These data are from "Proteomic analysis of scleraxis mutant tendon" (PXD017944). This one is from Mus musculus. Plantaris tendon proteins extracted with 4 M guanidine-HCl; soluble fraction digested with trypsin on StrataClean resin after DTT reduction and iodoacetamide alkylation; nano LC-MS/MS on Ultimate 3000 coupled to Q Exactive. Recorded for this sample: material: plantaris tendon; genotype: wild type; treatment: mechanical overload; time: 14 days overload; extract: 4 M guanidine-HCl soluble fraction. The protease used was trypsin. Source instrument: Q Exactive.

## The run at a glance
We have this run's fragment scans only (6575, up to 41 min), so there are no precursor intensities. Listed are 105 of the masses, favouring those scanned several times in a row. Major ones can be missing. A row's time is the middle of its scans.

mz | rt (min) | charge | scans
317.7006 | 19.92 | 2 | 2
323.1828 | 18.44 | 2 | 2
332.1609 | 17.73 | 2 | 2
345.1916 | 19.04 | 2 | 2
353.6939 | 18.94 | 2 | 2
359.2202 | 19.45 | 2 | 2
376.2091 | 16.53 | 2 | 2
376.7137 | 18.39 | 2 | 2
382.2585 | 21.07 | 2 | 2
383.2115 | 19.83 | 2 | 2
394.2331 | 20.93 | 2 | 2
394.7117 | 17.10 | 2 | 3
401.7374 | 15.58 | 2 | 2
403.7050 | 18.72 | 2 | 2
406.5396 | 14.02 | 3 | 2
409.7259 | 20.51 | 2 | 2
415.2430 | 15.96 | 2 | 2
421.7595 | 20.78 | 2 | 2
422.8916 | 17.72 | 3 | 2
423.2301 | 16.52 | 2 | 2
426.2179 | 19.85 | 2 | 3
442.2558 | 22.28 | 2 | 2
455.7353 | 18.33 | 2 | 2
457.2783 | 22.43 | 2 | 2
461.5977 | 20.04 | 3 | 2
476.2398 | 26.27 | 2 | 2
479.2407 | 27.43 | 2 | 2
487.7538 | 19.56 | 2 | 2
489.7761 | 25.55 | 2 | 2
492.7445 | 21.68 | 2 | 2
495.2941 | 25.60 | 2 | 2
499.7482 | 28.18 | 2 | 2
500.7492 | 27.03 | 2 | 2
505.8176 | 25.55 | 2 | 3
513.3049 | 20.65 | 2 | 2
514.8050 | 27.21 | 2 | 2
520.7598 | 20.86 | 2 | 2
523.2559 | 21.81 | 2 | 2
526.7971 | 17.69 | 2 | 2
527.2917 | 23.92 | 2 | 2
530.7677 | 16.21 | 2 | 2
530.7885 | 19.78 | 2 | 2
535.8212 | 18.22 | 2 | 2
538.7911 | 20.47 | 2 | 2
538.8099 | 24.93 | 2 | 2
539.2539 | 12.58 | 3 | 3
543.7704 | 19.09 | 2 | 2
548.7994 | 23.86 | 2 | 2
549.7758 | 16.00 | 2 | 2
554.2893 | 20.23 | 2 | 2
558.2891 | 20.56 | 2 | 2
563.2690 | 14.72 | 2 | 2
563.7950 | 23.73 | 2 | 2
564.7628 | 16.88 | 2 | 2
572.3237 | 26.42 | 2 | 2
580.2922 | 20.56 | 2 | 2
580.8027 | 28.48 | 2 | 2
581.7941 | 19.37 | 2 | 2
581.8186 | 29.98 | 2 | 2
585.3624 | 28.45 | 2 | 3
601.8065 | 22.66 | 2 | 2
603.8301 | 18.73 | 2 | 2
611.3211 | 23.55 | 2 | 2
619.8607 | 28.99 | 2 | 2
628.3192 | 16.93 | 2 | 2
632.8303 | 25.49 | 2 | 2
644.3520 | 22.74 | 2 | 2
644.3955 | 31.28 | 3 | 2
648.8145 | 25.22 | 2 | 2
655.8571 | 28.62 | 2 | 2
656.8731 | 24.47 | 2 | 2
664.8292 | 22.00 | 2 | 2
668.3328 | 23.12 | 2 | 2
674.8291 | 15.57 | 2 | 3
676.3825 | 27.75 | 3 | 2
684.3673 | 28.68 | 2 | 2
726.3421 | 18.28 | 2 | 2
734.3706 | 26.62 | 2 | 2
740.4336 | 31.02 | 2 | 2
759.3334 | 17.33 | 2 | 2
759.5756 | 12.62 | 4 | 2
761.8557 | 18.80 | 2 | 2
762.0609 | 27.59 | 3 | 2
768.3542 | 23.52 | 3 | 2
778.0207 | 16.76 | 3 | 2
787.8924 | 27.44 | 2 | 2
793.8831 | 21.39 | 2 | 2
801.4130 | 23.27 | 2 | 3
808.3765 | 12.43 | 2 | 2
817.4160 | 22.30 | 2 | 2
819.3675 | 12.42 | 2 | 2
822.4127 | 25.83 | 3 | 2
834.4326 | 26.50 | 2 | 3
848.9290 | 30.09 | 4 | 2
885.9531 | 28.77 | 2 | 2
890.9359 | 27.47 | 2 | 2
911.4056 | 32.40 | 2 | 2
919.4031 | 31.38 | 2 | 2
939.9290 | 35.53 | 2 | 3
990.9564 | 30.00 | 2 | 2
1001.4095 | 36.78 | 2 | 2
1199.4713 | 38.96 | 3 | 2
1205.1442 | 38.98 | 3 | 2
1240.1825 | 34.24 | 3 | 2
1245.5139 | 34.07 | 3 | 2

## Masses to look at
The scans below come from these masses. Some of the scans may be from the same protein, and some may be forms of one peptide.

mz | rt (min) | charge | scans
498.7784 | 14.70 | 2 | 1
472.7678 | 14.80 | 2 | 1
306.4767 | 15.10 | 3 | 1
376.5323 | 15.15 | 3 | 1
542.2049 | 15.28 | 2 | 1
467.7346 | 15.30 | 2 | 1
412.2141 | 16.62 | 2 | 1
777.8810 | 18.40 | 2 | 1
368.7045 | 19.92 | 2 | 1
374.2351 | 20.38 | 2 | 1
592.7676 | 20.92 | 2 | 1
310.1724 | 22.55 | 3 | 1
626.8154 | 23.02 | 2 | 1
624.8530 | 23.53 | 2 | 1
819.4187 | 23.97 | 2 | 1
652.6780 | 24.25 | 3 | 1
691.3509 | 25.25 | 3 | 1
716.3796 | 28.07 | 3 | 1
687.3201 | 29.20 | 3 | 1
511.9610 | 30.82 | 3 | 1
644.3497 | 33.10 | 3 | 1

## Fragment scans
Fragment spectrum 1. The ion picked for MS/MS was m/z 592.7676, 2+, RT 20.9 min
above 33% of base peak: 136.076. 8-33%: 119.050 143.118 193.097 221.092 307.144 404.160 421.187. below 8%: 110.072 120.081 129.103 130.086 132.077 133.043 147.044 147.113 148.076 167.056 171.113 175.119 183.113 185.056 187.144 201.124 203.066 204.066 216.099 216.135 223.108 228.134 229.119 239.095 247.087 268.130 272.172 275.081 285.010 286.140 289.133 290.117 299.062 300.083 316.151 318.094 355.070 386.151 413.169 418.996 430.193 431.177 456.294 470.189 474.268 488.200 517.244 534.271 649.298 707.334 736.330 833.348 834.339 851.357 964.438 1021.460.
Explained peaks: y1 +K 147.113, y2 +C[+57.0215] 307.144, y3 +N 421.187, y4 +L 534.271, y5 +D 649.298, y6 +S 736.330, y7 +D 851.357, y8 +L 964.438, y9 +G 1021.460, b2 +YG 221.092, y1-H2O 129.103, y1-NH3 130.086, y2-H2O 289.133, y2-NH3 290.117, y3-NH3 404.160, y4-NH3 517.244, y5-H2O²⁺ 316.151, y7-H2O 833.348, a2 193.097, internal GL-CO 143.118, internal GL 171.113, internal DS-H2O 185.056, internal LD-CO 201.124, internal DS 203.066, internal LN 228.134, internal LD 229.119, internal NC[+57.0215]-CO 247.087, internal NC[+57.0215] 275.081, internal GLD 286.140, internal DSD-H2O 300.083, internal DSD 318.094, internal SDLN 430.193, internal LDSD 431.177, imm(C(cam)) 133.043, imm(Y) 136.076
Matches:
1. YGLDSDLNC[+57.0215]K (0.99)
From: Pigment epithelium-derived factor (Serpinf1, P97298)

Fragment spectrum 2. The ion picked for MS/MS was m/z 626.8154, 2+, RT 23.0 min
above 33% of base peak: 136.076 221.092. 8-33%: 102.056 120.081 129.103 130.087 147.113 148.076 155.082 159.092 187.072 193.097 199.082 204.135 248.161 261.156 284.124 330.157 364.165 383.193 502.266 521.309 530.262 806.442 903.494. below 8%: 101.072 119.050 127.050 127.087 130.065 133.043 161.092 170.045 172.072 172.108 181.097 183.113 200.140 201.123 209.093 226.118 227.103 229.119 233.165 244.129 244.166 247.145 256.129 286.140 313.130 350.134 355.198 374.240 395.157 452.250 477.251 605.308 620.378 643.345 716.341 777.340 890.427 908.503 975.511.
Explained peaks: y1 +K 147.113, y2 +N 261.156, y3 +I 374.240, y4 +F 521.309, y5 +V 620.378, y7 +GE 806.442, y8 +P 903.494, y8²⁺ 452.250, b2 +YG 221.092, b3 +E 350.134, y1-H2O 129.103, y1-NH3 130.087, y2-NH3 244.129, a2 193.097, internal PG-CO 127.087, internal PG 155.082, internal GE 187.072, internal EV-CO 201.123, internal EP-H2O 209.093, internal EP 227.103, internal EV 229.119, internal VF 247.145, internal GEP 284.124, internal GEV 286.140, internal PGEV 383.193, internal PGEVF 530.262, internal PGEVFI 643.345, imm(E) 102.056, imm(F) 120.081, imm(Y) 136.076
Matches:
1. YGEPGEVFINK (0.99)
From: Splicing factor, proline- and glutamine-rich (Sfpq, Q8VIJ6)

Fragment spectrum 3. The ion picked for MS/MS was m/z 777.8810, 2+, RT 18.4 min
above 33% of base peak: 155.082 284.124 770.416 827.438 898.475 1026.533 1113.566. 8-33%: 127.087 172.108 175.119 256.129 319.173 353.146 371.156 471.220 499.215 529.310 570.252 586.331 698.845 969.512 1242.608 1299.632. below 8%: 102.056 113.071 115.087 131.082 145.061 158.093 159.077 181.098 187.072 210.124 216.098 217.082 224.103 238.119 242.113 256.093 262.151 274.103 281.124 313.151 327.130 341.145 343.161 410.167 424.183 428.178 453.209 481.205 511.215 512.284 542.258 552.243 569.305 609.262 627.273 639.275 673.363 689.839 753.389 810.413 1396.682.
Explained peaks: y1 +R 175.119, y2 +S 262.151, y3 +G 319.173, y5 +PI 529.310, y6 +G 586.331, y7 +S 673.363, y8 +P 770.416, y9 +G 827.438, y10 +A 898.475, y11 +A 969.512, y12 +G 1026.533, y13 +S 1113.566, y14 +E 1242.608, y15 +G 1299.632, y16 +P 1396.682, y16²⁺ 698.845, b2 +GT 159.077, b3 +P 256.129, b4 +G 313.151, y1-NH3 158.093, y5-NH3 512.284, y6-NH3 569.305, y8-NH3 753.389, y9-NH3 810.413, y16-H2O²⁺ 689.839, b3-H2O 238.119, b5-H2O 424.183, b6-H2O 511.215, b8-H2O 639.275, a2 131.082, internal PG-CO 127.087, internal SG 145.061, internal PG 155.082, internal GE 187.072, internal SGA 216.098, internal ES 217.082, internal GPS-H2O 224.103, internal GPS 242.113, internal GES-H2O 256.093, internal GES 274.103, internal PGE 284.124, internal PGES 371.156, internal PGESG 428.178, internal PGESGA 499.215, imm(E) 102.056
Matches:
1. GTPGESGAAGPSGPIGSR (0.99)
From: Collagen alpha-2(I) chain (Col1a2, Q01149)

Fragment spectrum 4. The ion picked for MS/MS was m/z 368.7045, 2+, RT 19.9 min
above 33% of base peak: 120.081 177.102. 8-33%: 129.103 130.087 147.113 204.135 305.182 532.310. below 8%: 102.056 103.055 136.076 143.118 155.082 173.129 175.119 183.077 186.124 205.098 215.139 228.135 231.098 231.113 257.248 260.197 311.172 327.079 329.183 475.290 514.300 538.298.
Explained peaks: y1 +K 147.113, y2 +G 204.135, y3 +T 305.182, y5 +GL 475.290, y6 +G 532.310, b2 +GF 205.098, y1-H2O 129.103, y1-NH3 130.087, y2-H2O 186.124, y6-H2O 514.300, a2 177.102, internal LT 215.139, internal GGL 228.135, internal GGLT 329.183, imm(F) 120.081
Matches:
1. GFGGLTGK (0.98)
From: Proteoglycan 4 (Prg4, Q9JM99)

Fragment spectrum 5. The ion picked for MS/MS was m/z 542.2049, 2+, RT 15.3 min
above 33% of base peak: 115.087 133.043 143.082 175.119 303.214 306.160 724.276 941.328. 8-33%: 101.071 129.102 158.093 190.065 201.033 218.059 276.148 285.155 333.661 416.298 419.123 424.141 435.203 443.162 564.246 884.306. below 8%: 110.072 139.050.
Explained peaks: y1 +R 175.119, y2 +M 306.160, y3 +E 435.203, y4 +E 564.246, y5 +C[+57.0215] 724.276, y6 +C[+57.0215] 884.306, y7 +G 941.328, b2 +AA 143.082, y1-NH3 158.093, a2 115.087, internal GC[+57.0215]-CO 190.065, internal GC[+57.0215] 218.059, internal C[+57.0215]EE 419.123, imm(C(cam)) 133.043
Matches:
1. AAGC[+57.0215]C[+57.0215]EEMR (0.99)
From: Angiopoietin-related protein 7 (Angptl7, Q8R1Q3)

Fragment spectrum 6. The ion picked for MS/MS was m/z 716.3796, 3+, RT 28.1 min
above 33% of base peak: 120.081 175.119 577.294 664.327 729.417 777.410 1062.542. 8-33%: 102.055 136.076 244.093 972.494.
Explained peaks: y1 +R 175.119, y5 577.294, y6 +S 664.327, y7 +L 777.410, y10 +GDL 1062.542, b7 729.417, b9 +EN 972.494, internal EN 244.093, imm(E) 102.055
Matches:
1. KVETATVENIGDLLSSSIDR (0.90)
From: Isoform 2 of Inhibitor of nuclear factor kappa-B kinase-interacting protein (Ikbip, Q9DBZ1-2)

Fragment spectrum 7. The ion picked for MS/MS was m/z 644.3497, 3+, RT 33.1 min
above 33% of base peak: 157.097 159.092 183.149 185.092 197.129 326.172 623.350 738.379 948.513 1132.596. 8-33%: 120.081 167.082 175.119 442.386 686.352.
Explained peaks: y1 +R 175.119, y5 623.350, y6 +D 738.379, y8 +PI 948.513, y10 +PS 1132.596, b6 686.352, b2-H2O 197.129, b3-H2O 326.172, internal PS-CO 157.097, internal PS-H2O 167.082, internal PS 185.092, imm(F) 120.081, imm(W) 159.092
Matches:
1. ITEVWGIPSPIDTVFTR (0.90)
From: Proteoglycan 4 (Prg4, Q9JM99)

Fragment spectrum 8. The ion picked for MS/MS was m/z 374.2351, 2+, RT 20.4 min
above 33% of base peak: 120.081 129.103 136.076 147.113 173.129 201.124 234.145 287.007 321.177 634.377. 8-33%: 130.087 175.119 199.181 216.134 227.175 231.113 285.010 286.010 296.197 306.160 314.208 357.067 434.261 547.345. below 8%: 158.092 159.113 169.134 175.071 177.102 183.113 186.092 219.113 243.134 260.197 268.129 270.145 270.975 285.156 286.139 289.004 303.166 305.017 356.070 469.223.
Explained peaks: y1 +K 147.113, y2 +S 234.145, y3 +S 321.177, y4 +I 434.261, y5 +L 547.345, y6 +S 634.377, b2 +IS 201.124, b3 +L 314.208, y1-H2O 129.103, y1-NH3 130.087, y2-H2O 216.134, y3-H2O 303.166, b2-H2O 183.113, b3-H2O 296.197, a2 173.129, internal SS 175.071, internal LI-CO 199.181, internal LI 227.175
Matches:
1. ISLISSK (0.99)
From: Inhibitor of nuclear factor kappa-B kinase-interacting protein (Ikbip, Q9DBZ1)

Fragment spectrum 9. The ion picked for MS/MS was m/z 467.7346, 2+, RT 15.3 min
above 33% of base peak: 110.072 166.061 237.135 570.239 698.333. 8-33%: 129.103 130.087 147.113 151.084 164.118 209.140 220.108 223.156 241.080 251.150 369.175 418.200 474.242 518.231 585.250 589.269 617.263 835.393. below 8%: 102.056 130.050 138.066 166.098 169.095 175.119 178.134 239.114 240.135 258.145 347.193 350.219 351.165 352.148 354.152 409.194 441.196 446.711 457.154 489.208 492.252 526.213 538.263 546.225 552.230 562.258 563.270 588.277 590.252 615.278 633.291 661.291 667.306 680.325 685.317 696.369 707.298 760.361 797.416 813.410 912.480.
Explained peaks: nothing assigned
Matches: none found

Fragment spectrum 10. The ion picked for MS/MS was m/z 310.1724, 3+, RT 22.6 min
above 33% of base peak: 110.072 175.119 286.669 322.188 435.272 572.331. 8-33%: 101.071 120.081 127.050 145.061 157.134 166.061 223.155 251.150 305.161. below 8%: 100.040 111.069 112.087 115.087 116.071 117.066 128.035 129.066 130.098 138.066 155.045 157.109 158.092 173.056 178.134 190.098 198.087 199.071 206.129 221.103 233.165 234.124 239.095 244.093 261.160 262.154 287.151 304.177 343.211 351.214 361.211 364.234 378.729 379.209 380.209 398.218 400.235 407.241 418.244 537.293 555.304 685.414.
Explained peaks: y1 +R 175.119, y5 572.331, y5²⁺ 286.669, y6 +L 685.414, y6²⁺ 343.211, b3 +GGE 244.093, y1-H2O 157.109, y1-NH3 158.092, y5-NH3 555.304, internal PGSR 398.218, imm(R-NH3) 112.087
Matches:
1. GGELPGSRR (0.80)
From: PHD finger protein 24 (Phf24, Q80TL4), if the peptide is right

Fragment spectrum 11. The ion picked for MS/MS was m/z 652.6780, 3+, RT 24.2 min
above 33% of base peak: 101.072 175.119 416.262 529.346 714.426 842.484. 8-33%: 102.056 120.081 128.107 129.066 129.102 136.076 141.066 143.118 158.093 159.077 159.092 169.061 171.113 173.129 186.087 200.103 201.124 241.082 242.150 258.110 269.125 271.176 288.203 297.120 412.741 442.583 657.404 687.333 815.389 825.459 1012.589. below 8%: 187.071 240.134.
Explained peaks: y1 +R 175.119, y2 +L 288.203, y4 +GA 416.262, y5 +L 529.346, y6 +Q 657.404, y7 +G 714.426, y8 +Q 842.484, y10 +GL 1012.589, b2 +VT 201.124, b7 687.333, b8 +Q 815.389, y1-NH3 158.093, y2-NH3 271.176, y8-NH3 825.459, b3-H2O 240.134, a2 173.129, internal GA 129.066, internal TG-H2O 141.066, internal GL-CO 143.118, internal TG 159.077, internal EG-H2O 169.061, internal GL 171.113, internal QG 186.087, internal EG 187.071, internal AQ 200.103, internal LQ 242.150, internal QE 258.110, imm(Q) 101.072, imm(E) 102.056
Matches:
1. VTGTQEAQEGLQGQLGALR (0.99)
From: Myocilin (Myoc, O70624)

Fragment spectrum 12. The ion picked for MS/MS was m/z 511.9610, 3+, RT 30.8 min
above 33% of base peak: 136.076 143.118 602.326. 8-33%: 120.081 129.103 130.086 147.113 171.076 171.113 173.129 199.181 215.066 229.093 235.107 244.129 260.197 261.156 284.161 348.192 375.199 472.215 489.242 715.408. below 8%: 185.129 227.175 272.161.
Explained peaks: y1 +K 147.113, y2 +N 261.156, y3 +N 375.199, y4 +N 489.242, y5 +L 602.326, y6 +I 715.408, b2 +GL 171.113, b3 +T 272.161, y1-H2O 129.103, y1-NH3 130.086, y2-NH3 244.129, y4-NH3 472.215, a2 143.118, internal AL 185.129, internal LI-CO 199.181, internal LI 227.175, internal NN 229.093, internal YA 235.107, internal LYA 348.192, imm(Y) 136.076
Matches:
1. GLTSLYALILNNNK (0.99)
From: Asporin (Aspn, Q99MQ4)

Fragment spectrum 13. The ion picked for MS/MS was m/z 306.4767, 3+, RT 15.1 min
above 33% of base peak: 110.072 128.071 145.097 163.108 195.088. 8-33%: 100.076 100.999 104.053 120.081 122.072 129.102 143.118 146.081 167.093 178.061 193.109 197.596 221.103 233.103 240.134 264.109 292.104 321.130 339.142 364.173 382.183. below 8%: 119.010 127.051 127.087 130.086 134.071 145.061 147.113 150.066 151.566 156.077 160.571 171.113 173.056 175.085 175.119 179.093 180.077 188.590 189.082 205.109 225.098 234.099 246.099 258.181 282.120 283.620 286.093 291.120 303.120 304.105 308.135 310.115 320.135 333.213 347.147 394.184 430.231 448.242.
Explained peaks: y1 +K 147.113, b2 +GH 195.088, b3 +S 282.120, b4 +G 339.142, y1-H2O 129.102, y1-NH3 130.086, b3-H2O 264.109, b4-H2O 321.130, b6-H2O²⁺ 292.104, a2 167.093, imm(M) 104.053, imm(H) 110.072
Matches:
1. GHSGM[+15.9949]DGLK (0.90)
From: Collagen alpha-2(I) chain (Col1a2, Q01149)

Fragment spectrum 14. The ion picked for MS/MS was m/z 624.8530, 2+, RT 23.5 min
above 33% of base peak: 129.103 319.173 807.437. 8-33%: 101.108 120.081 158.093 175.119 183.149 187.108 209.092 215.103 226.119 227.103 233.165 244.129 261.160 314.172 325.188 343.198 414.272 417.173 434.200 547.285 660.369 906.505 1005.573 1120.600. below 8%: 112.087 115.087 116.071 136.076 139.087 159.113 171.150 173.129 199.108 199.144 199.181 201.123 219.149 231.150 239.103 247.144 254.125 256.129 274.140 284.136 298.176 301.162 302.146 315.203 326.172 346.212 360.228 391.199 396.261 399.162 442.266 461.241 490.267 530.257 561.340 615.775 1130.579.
Explained peaks: y1 +R 175.119, y3 +GS 319.173, y4 +D 434.200, y5 +I 547.285, y6 +L 660.369, y7 +F 807.437, y8 +V 906.505, y9 +V 1005.573, y10 +D 1120.600, b2 +KD 244.129, b3 +V 343.198, b4 +V 442.266, y1-NH3 158.093, y3-H2O 301.162, y3-NH3 302.146, y4-NH3 417.173, y5-NH3 530.257, b2-H2O 226.119, b2-NH3 227.103, b3-H2O 325.188, b3-NH3 326.172, a1 101.108, a3 315.203, a4 414.272, internal VV-CO 171.150, internal DV-CO 187.108, internal VV 199.144, internal DV 215.103, internal VF-CO 219.149, internal FL-CO 233.165, internal VF 247.144, internal FL 261.160, internal DVV 314.172, internal VVF 346.212, internal VFL 360.228, internal DVVF 461.241, imm(R-NH3) 112.087, imm(F) 120.081
Matches:
1. KDVVFLIDGSR (0.99)
From: Collagen alpha-3(VI) chain (Col6a3, E9PWQ3)

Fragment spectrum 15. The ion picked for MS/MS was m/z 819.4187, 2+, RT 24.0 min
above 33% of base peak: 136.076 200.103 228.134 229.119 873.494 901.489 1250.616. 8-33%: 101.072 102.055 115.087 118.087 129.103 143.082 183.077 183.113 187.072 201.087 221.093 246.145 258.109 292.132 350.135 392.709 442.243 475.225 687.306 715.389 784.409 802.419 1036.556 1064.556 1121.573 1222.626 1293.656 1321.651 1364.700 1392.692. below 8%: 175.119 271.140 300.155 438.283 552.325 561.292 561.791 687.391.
Explained peaks: y1 +V 118.087, y2 +Q 246.145, b4 438.283, b5 +N 552.325, b6 +Y 715.389, b7 +S 802.419, b8 +V 901.489, b9 +Y 1064.556, b10 +G 1121.573, b10²⁺ 561.292, b11 +E 1250.616, b12 +A 1321.651, b13 +A 1392.692, y2-H2O 228.134, y2-NH3 229.119, y3-NH3 300.155, b7-H2O 784.409, b7-H2O²⁺ 392.709, b8-H2O²⁺ 442.243, a6 687.391, a8 873.494, a9 1036.556, a11 1222.626, a12 1293.656, a13 1364.700, internal AA-CO 115.087, internal AA 143.082, internal EA-H2O 183.077, internal GE 187.072, internal AQ 200.103, internal EA 201.087, internal YG 221.093, internal GEA 258.109, internal AAQ 271.140, internal YGE 350.135, imm(Q) 101.072, imm(E) 102.055, imm(Y) 136.076, b10²⁺ 13C 561.791
Matches:
1. RPAINYSVYGEAAQV (0.99)
From: Proteoglycan 4 (Prg4, Q9JM99)

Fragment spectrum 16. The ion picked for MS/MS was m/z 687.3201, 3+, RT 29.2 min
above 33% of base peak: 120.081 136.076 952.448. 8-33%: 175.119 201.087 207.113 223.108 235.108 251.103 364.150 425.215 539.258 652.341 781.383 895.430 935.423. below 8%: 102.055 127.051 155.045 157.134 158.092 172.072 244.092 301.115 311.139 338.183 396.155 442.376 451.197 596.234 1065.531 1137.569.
Explained peaks: y1 +R 175.119, y2 +Y 338.183, y3 +S 425.215, y4 +N 539.258, y5 +L 652.341, y6 +E 781.383, y7 +N 895.430, y8 +G 952.448, y9 +L 1065.531, b2 +YA 235.108, b3 +E 364.150, y1-NH3 158.092, y8-NH3 935.423, b5-H2O 596.234, a2 207.113, internal GN 172.072, internal AE 201.087, internal YS-CO 223.108, internal NE 244.092, internal YS 251.103, internal GNE 301.115, internal YF 311.139, imm(E) 102.055, imm(F) 120.081, imm(Y) 136.076
Matches:
1. YAEYSYFALGNELNSYR (0.99)
From: Angiopoietin-related protein 7 (Angptl7, Q8R1Q3)

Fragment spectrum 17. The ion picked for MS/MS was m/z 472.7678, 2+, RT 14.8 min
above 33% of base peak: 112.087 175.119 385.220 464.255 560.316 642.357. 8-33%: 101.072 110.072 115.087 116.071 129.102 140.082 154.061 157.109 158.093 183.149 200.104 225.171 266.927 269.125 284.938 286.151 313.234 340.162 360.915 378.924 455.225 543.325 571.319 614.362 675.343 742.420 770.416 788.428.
Explained peaks: y1 +R 175.119, y5 560.316, y6 +D 675.343, y7 +I 788.428, b3 +RID 385.220, b5 +SV 571.319, b6 +A 642.357, b7 +Q 770.416, y1-H2O 157.109, y1-NH3 158.093, y2-NH3 286.151, b4-NH3 455.225, a5 543.325, a6 614.362, a7 742.420, precursor-NH3²⁺ 464.255, internal AQ 200.104, imm(Q) 101.072, imm(R-NH3) 112.087
Matches:
1. RIDSVAQR (0.99)
From: Isoform 2 of Inhibitor of nuclear factor kappa-B kinase-interacting protein (Ikbip, Q9DBZ1-2)

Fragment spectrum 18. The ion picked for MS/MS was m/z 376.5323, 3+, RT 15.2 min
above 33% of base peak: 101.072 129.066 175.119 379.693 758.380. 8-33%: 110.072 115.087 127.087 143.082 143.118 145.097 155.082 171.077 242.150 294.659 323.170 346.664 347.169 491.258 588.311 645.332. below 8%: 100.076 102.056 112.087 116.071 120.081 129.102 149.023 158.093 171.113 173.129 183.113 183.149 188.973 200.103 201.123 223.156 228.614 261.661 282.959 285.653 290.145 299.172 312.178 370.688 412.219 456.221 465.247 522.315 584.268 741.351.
Explained peaks: y1 +R 175.119, y6 588.311, y6²⁺ 294.659, y7 +G 645.332, y7²⁺ 323.170, y1-NH3 158.093, y6-H2O²⁺ 285.653, y11-H2O²⁺ 491.258, b5-H2O 465.247, a1 101.072, a3 299.172, internal PTVGG 412.219, imm(R-NH3) 112.087
Matches:
1. QPTVGGTGSAPR (0.75)
From: AT-rich interactive domain-containing protein 2 (Arid2, E9Q7E2), if the peptide is right

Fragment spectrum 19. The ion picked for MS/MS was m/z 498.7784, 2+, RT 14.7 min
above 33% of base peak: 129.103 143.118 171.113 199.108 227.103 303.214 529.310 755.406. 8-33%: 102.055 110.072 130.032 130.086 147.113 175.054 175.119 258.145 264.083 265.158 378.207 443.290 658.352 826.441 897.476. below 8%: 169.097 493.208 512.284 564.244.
Explained peaks: y1 +R 175.119, y2 +K 303.214, y4 +PE 529.310, y4²⁺ 265.158, y5 +E 658.352, y6 +P 755.406, y6²⁺ 378.207, y7 +A 826.441, y8 +A 897.476, b2 +VA 171.113, y4-NH3 512.284, a2 143.118, internal AP 169.097, internal PE-CO 199.108, internal PE 227.103, internal EK 258.145, imm(E) 102.055
Matches:
1. VAAPEPEKR (0.99)
From: Inhibitor of nuclear factor kappa-B kinase-interacting protein (Ikbip, Q9DBZ1)

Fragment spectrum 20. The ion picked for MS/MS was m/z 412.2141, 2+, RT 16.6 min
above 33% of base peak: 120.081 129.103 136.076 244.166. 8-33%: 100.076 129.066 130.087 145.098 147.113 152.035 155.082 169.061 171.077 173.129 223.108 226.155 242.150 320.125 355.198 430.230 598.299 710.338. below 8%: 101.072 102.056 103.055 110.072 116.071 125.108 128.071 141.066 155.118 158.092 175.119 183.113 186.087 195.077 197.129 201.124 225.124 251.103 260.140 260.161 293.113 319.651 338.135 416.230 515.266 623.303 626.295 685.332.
Explained peaks: y1 +K 147.113, y2 +P 244.166, y5 +SYE 623.303, y6 +S 710.338, b2 +LS 201.124, y1-H2O 129.103, y1-NH3 130.087, y2-H2O 226.155, y3-H2O 355.198, b2-H2O 183.113, a2 173.129, a3 260.161, internal SY-CO 223.108, internal SY 251.103, internal YE 293.113, internal SSY-H2O 320.125, internal SSY 338.135, imm(E) 102.056, imm(Y) 136.076
Matches:
1. LSSYEPK (0.95)
From: Inhibitor of nuclear factor kappa-B kinase-interacting protein (Ikbip, Q9DBZ1)

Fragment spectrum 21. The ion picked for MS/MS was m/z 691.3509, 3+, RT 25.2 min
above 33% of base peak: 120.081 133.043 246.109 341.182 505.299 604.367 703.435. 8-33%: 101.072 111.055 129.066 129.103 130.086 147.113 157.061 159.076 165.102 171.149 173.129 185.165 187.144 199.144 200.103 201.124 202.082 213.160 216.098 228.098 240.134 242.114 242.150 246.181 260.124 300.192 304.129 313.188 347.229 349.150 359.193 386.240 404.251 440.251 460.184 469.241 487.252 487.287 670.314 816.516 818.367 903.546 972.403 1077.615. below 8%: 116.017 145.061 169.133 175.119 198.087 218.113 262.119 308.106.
Explained peaks: y1 +K 147.113, y2 +V 246.181, y3 +T 347.229, y4 +G 404.251, y5 +T 505.299, y6 +V 604.367, y7 +V 703.435, y8 +L 816.516, y9 +S 903.546, y11 +SS 1077.615, b2 +SG 145.061, b3 +T 246.109, b4 +L 359.193, b5 +Q 487.252, y1-H2O 129.103, y1-NH3 130.086, y4-H2O 386.240, y5-H2O 487.287, b3-H2O 228.098, b4-H2O 341.182, b5-H2O 469.241, b7-H2O 670.314, b8-NH3 818.367, a3 218.113, internal GT 159.076, internal VV-CO 171.149, internal SL-CO 173.129, internal LV-CO 185.165, internal QS-H2O 198.087, internal VV 199.144, internal SL 201.124, internal SN 202.082, internal LV 213.160, internal QS 216.098, internal TGT-H2O 242.114, internal LQ 242.150, internal TGT 260.124, internal NF 262.119, internal SLV 300.192, internal FC[+57.0215] 308.106, internal SNF 349.150, imm(Q) 101.072, imm(F) 120.081, imm(C(cam)) 133.043
Matches:
1. SGTLQSNFC[+57.0215]SSSLVVTGTVK (0.99)
From: Procollagen C-endopeptidase enhancer 1 (Pcolce, Q61398)

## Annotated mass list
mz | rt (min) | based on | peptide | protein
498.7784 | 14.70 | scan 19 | VAAPEPEKR | Ikbip
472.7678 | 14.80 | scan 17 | RIDSVAQR | Ikbip
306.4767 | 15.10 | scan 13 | GHSGM[+15.9949]DGLK | Col1a2
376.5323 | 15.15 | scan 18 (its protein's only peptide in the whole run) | QPTVGGTGSAPR (uncertain) | Arid2, if the peptide is right (rests on one peptide)
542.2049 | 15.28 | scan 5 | AAGC[+57.0215]C[+57.0215]EEMR | Angptl7
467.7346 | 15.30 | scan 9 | not assigned | -
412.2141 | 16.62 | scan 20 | LSSYEPK | Ikbip
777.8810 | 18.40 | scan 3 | GTPGESGAAGPSGPIGSR | Col1a2
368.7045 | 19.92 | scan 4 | GFGGLTGK | Prg4
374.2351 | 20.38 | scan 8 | ISLISSK | Ikbip
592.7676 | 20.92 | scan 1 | YGLDSDLNC[+57.0215]K | Serpinf1
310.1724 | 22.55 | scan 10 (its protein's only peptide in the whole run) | GGELPGSRR (uncertain) | Phf24, if the peptide is right (rests on one peptide)
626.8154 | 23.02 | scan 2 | YGEPGEVFINK | Sfpq
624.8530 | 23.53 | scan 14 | KDVVFLIDGSR | Col6a3
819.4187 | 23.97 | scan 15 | RPAINYSVYGEAAQV | Prg4
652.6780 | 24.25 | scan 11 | VTGTQEAQEGLQGQLGALR | Myoc
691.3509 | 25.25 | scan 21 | SGTLQSNFC[+57.0215]SSSLVVTGTVK | Pcolce
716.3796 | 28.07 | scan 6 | KVETATVENIGDLLSSSIDR | Ikbip
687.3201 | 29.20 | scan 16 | YAEYSYFALGNELNSYR | Angptl7
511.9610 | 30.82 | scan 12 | GLTSLYALILNNNK | Aspn
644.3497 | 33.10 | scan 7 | ITEVWGIPSPIDTVFTR | Prg4

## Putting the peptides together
- Scans 3 and 13: 2 peptides of Collagen alpha-2(I) chain (Col1a2, Q01149). These scans cover residues 187-195 and 598-615 of its 1372 residues.
- Scans 4, 7 and 15: 3 peptides of Proteoglycan 4 (Prg4, Q9JM99). These scans cover residues 834-850, 884-891 and 934-948 of its 1054 residues.
- Scans 5 and 16: 2 peptides of Angiopoietin-related protein 7 (Angptl7, Q8R1Q3). These scans cover residues 33-41 and 223-239 of its 337 residues.
- Scans 6 and 17: 2 peptides of Isoform 2 of Inhibitor of nuclear factor kappa-B kinase-interacting protein (Ikbip, Q9DBZ1-2). These scans cover residues 202-221 and 235-242 of its 345 residues.
- Scans 8, 19 and 20: 3 peptides of Inhibitor of nuclear factor kappa-B kinase-interacting protein (Ikbip, Q9DBZ1). These scans cover residues 14-22, 90-96 and 256-262 of its 373 residues.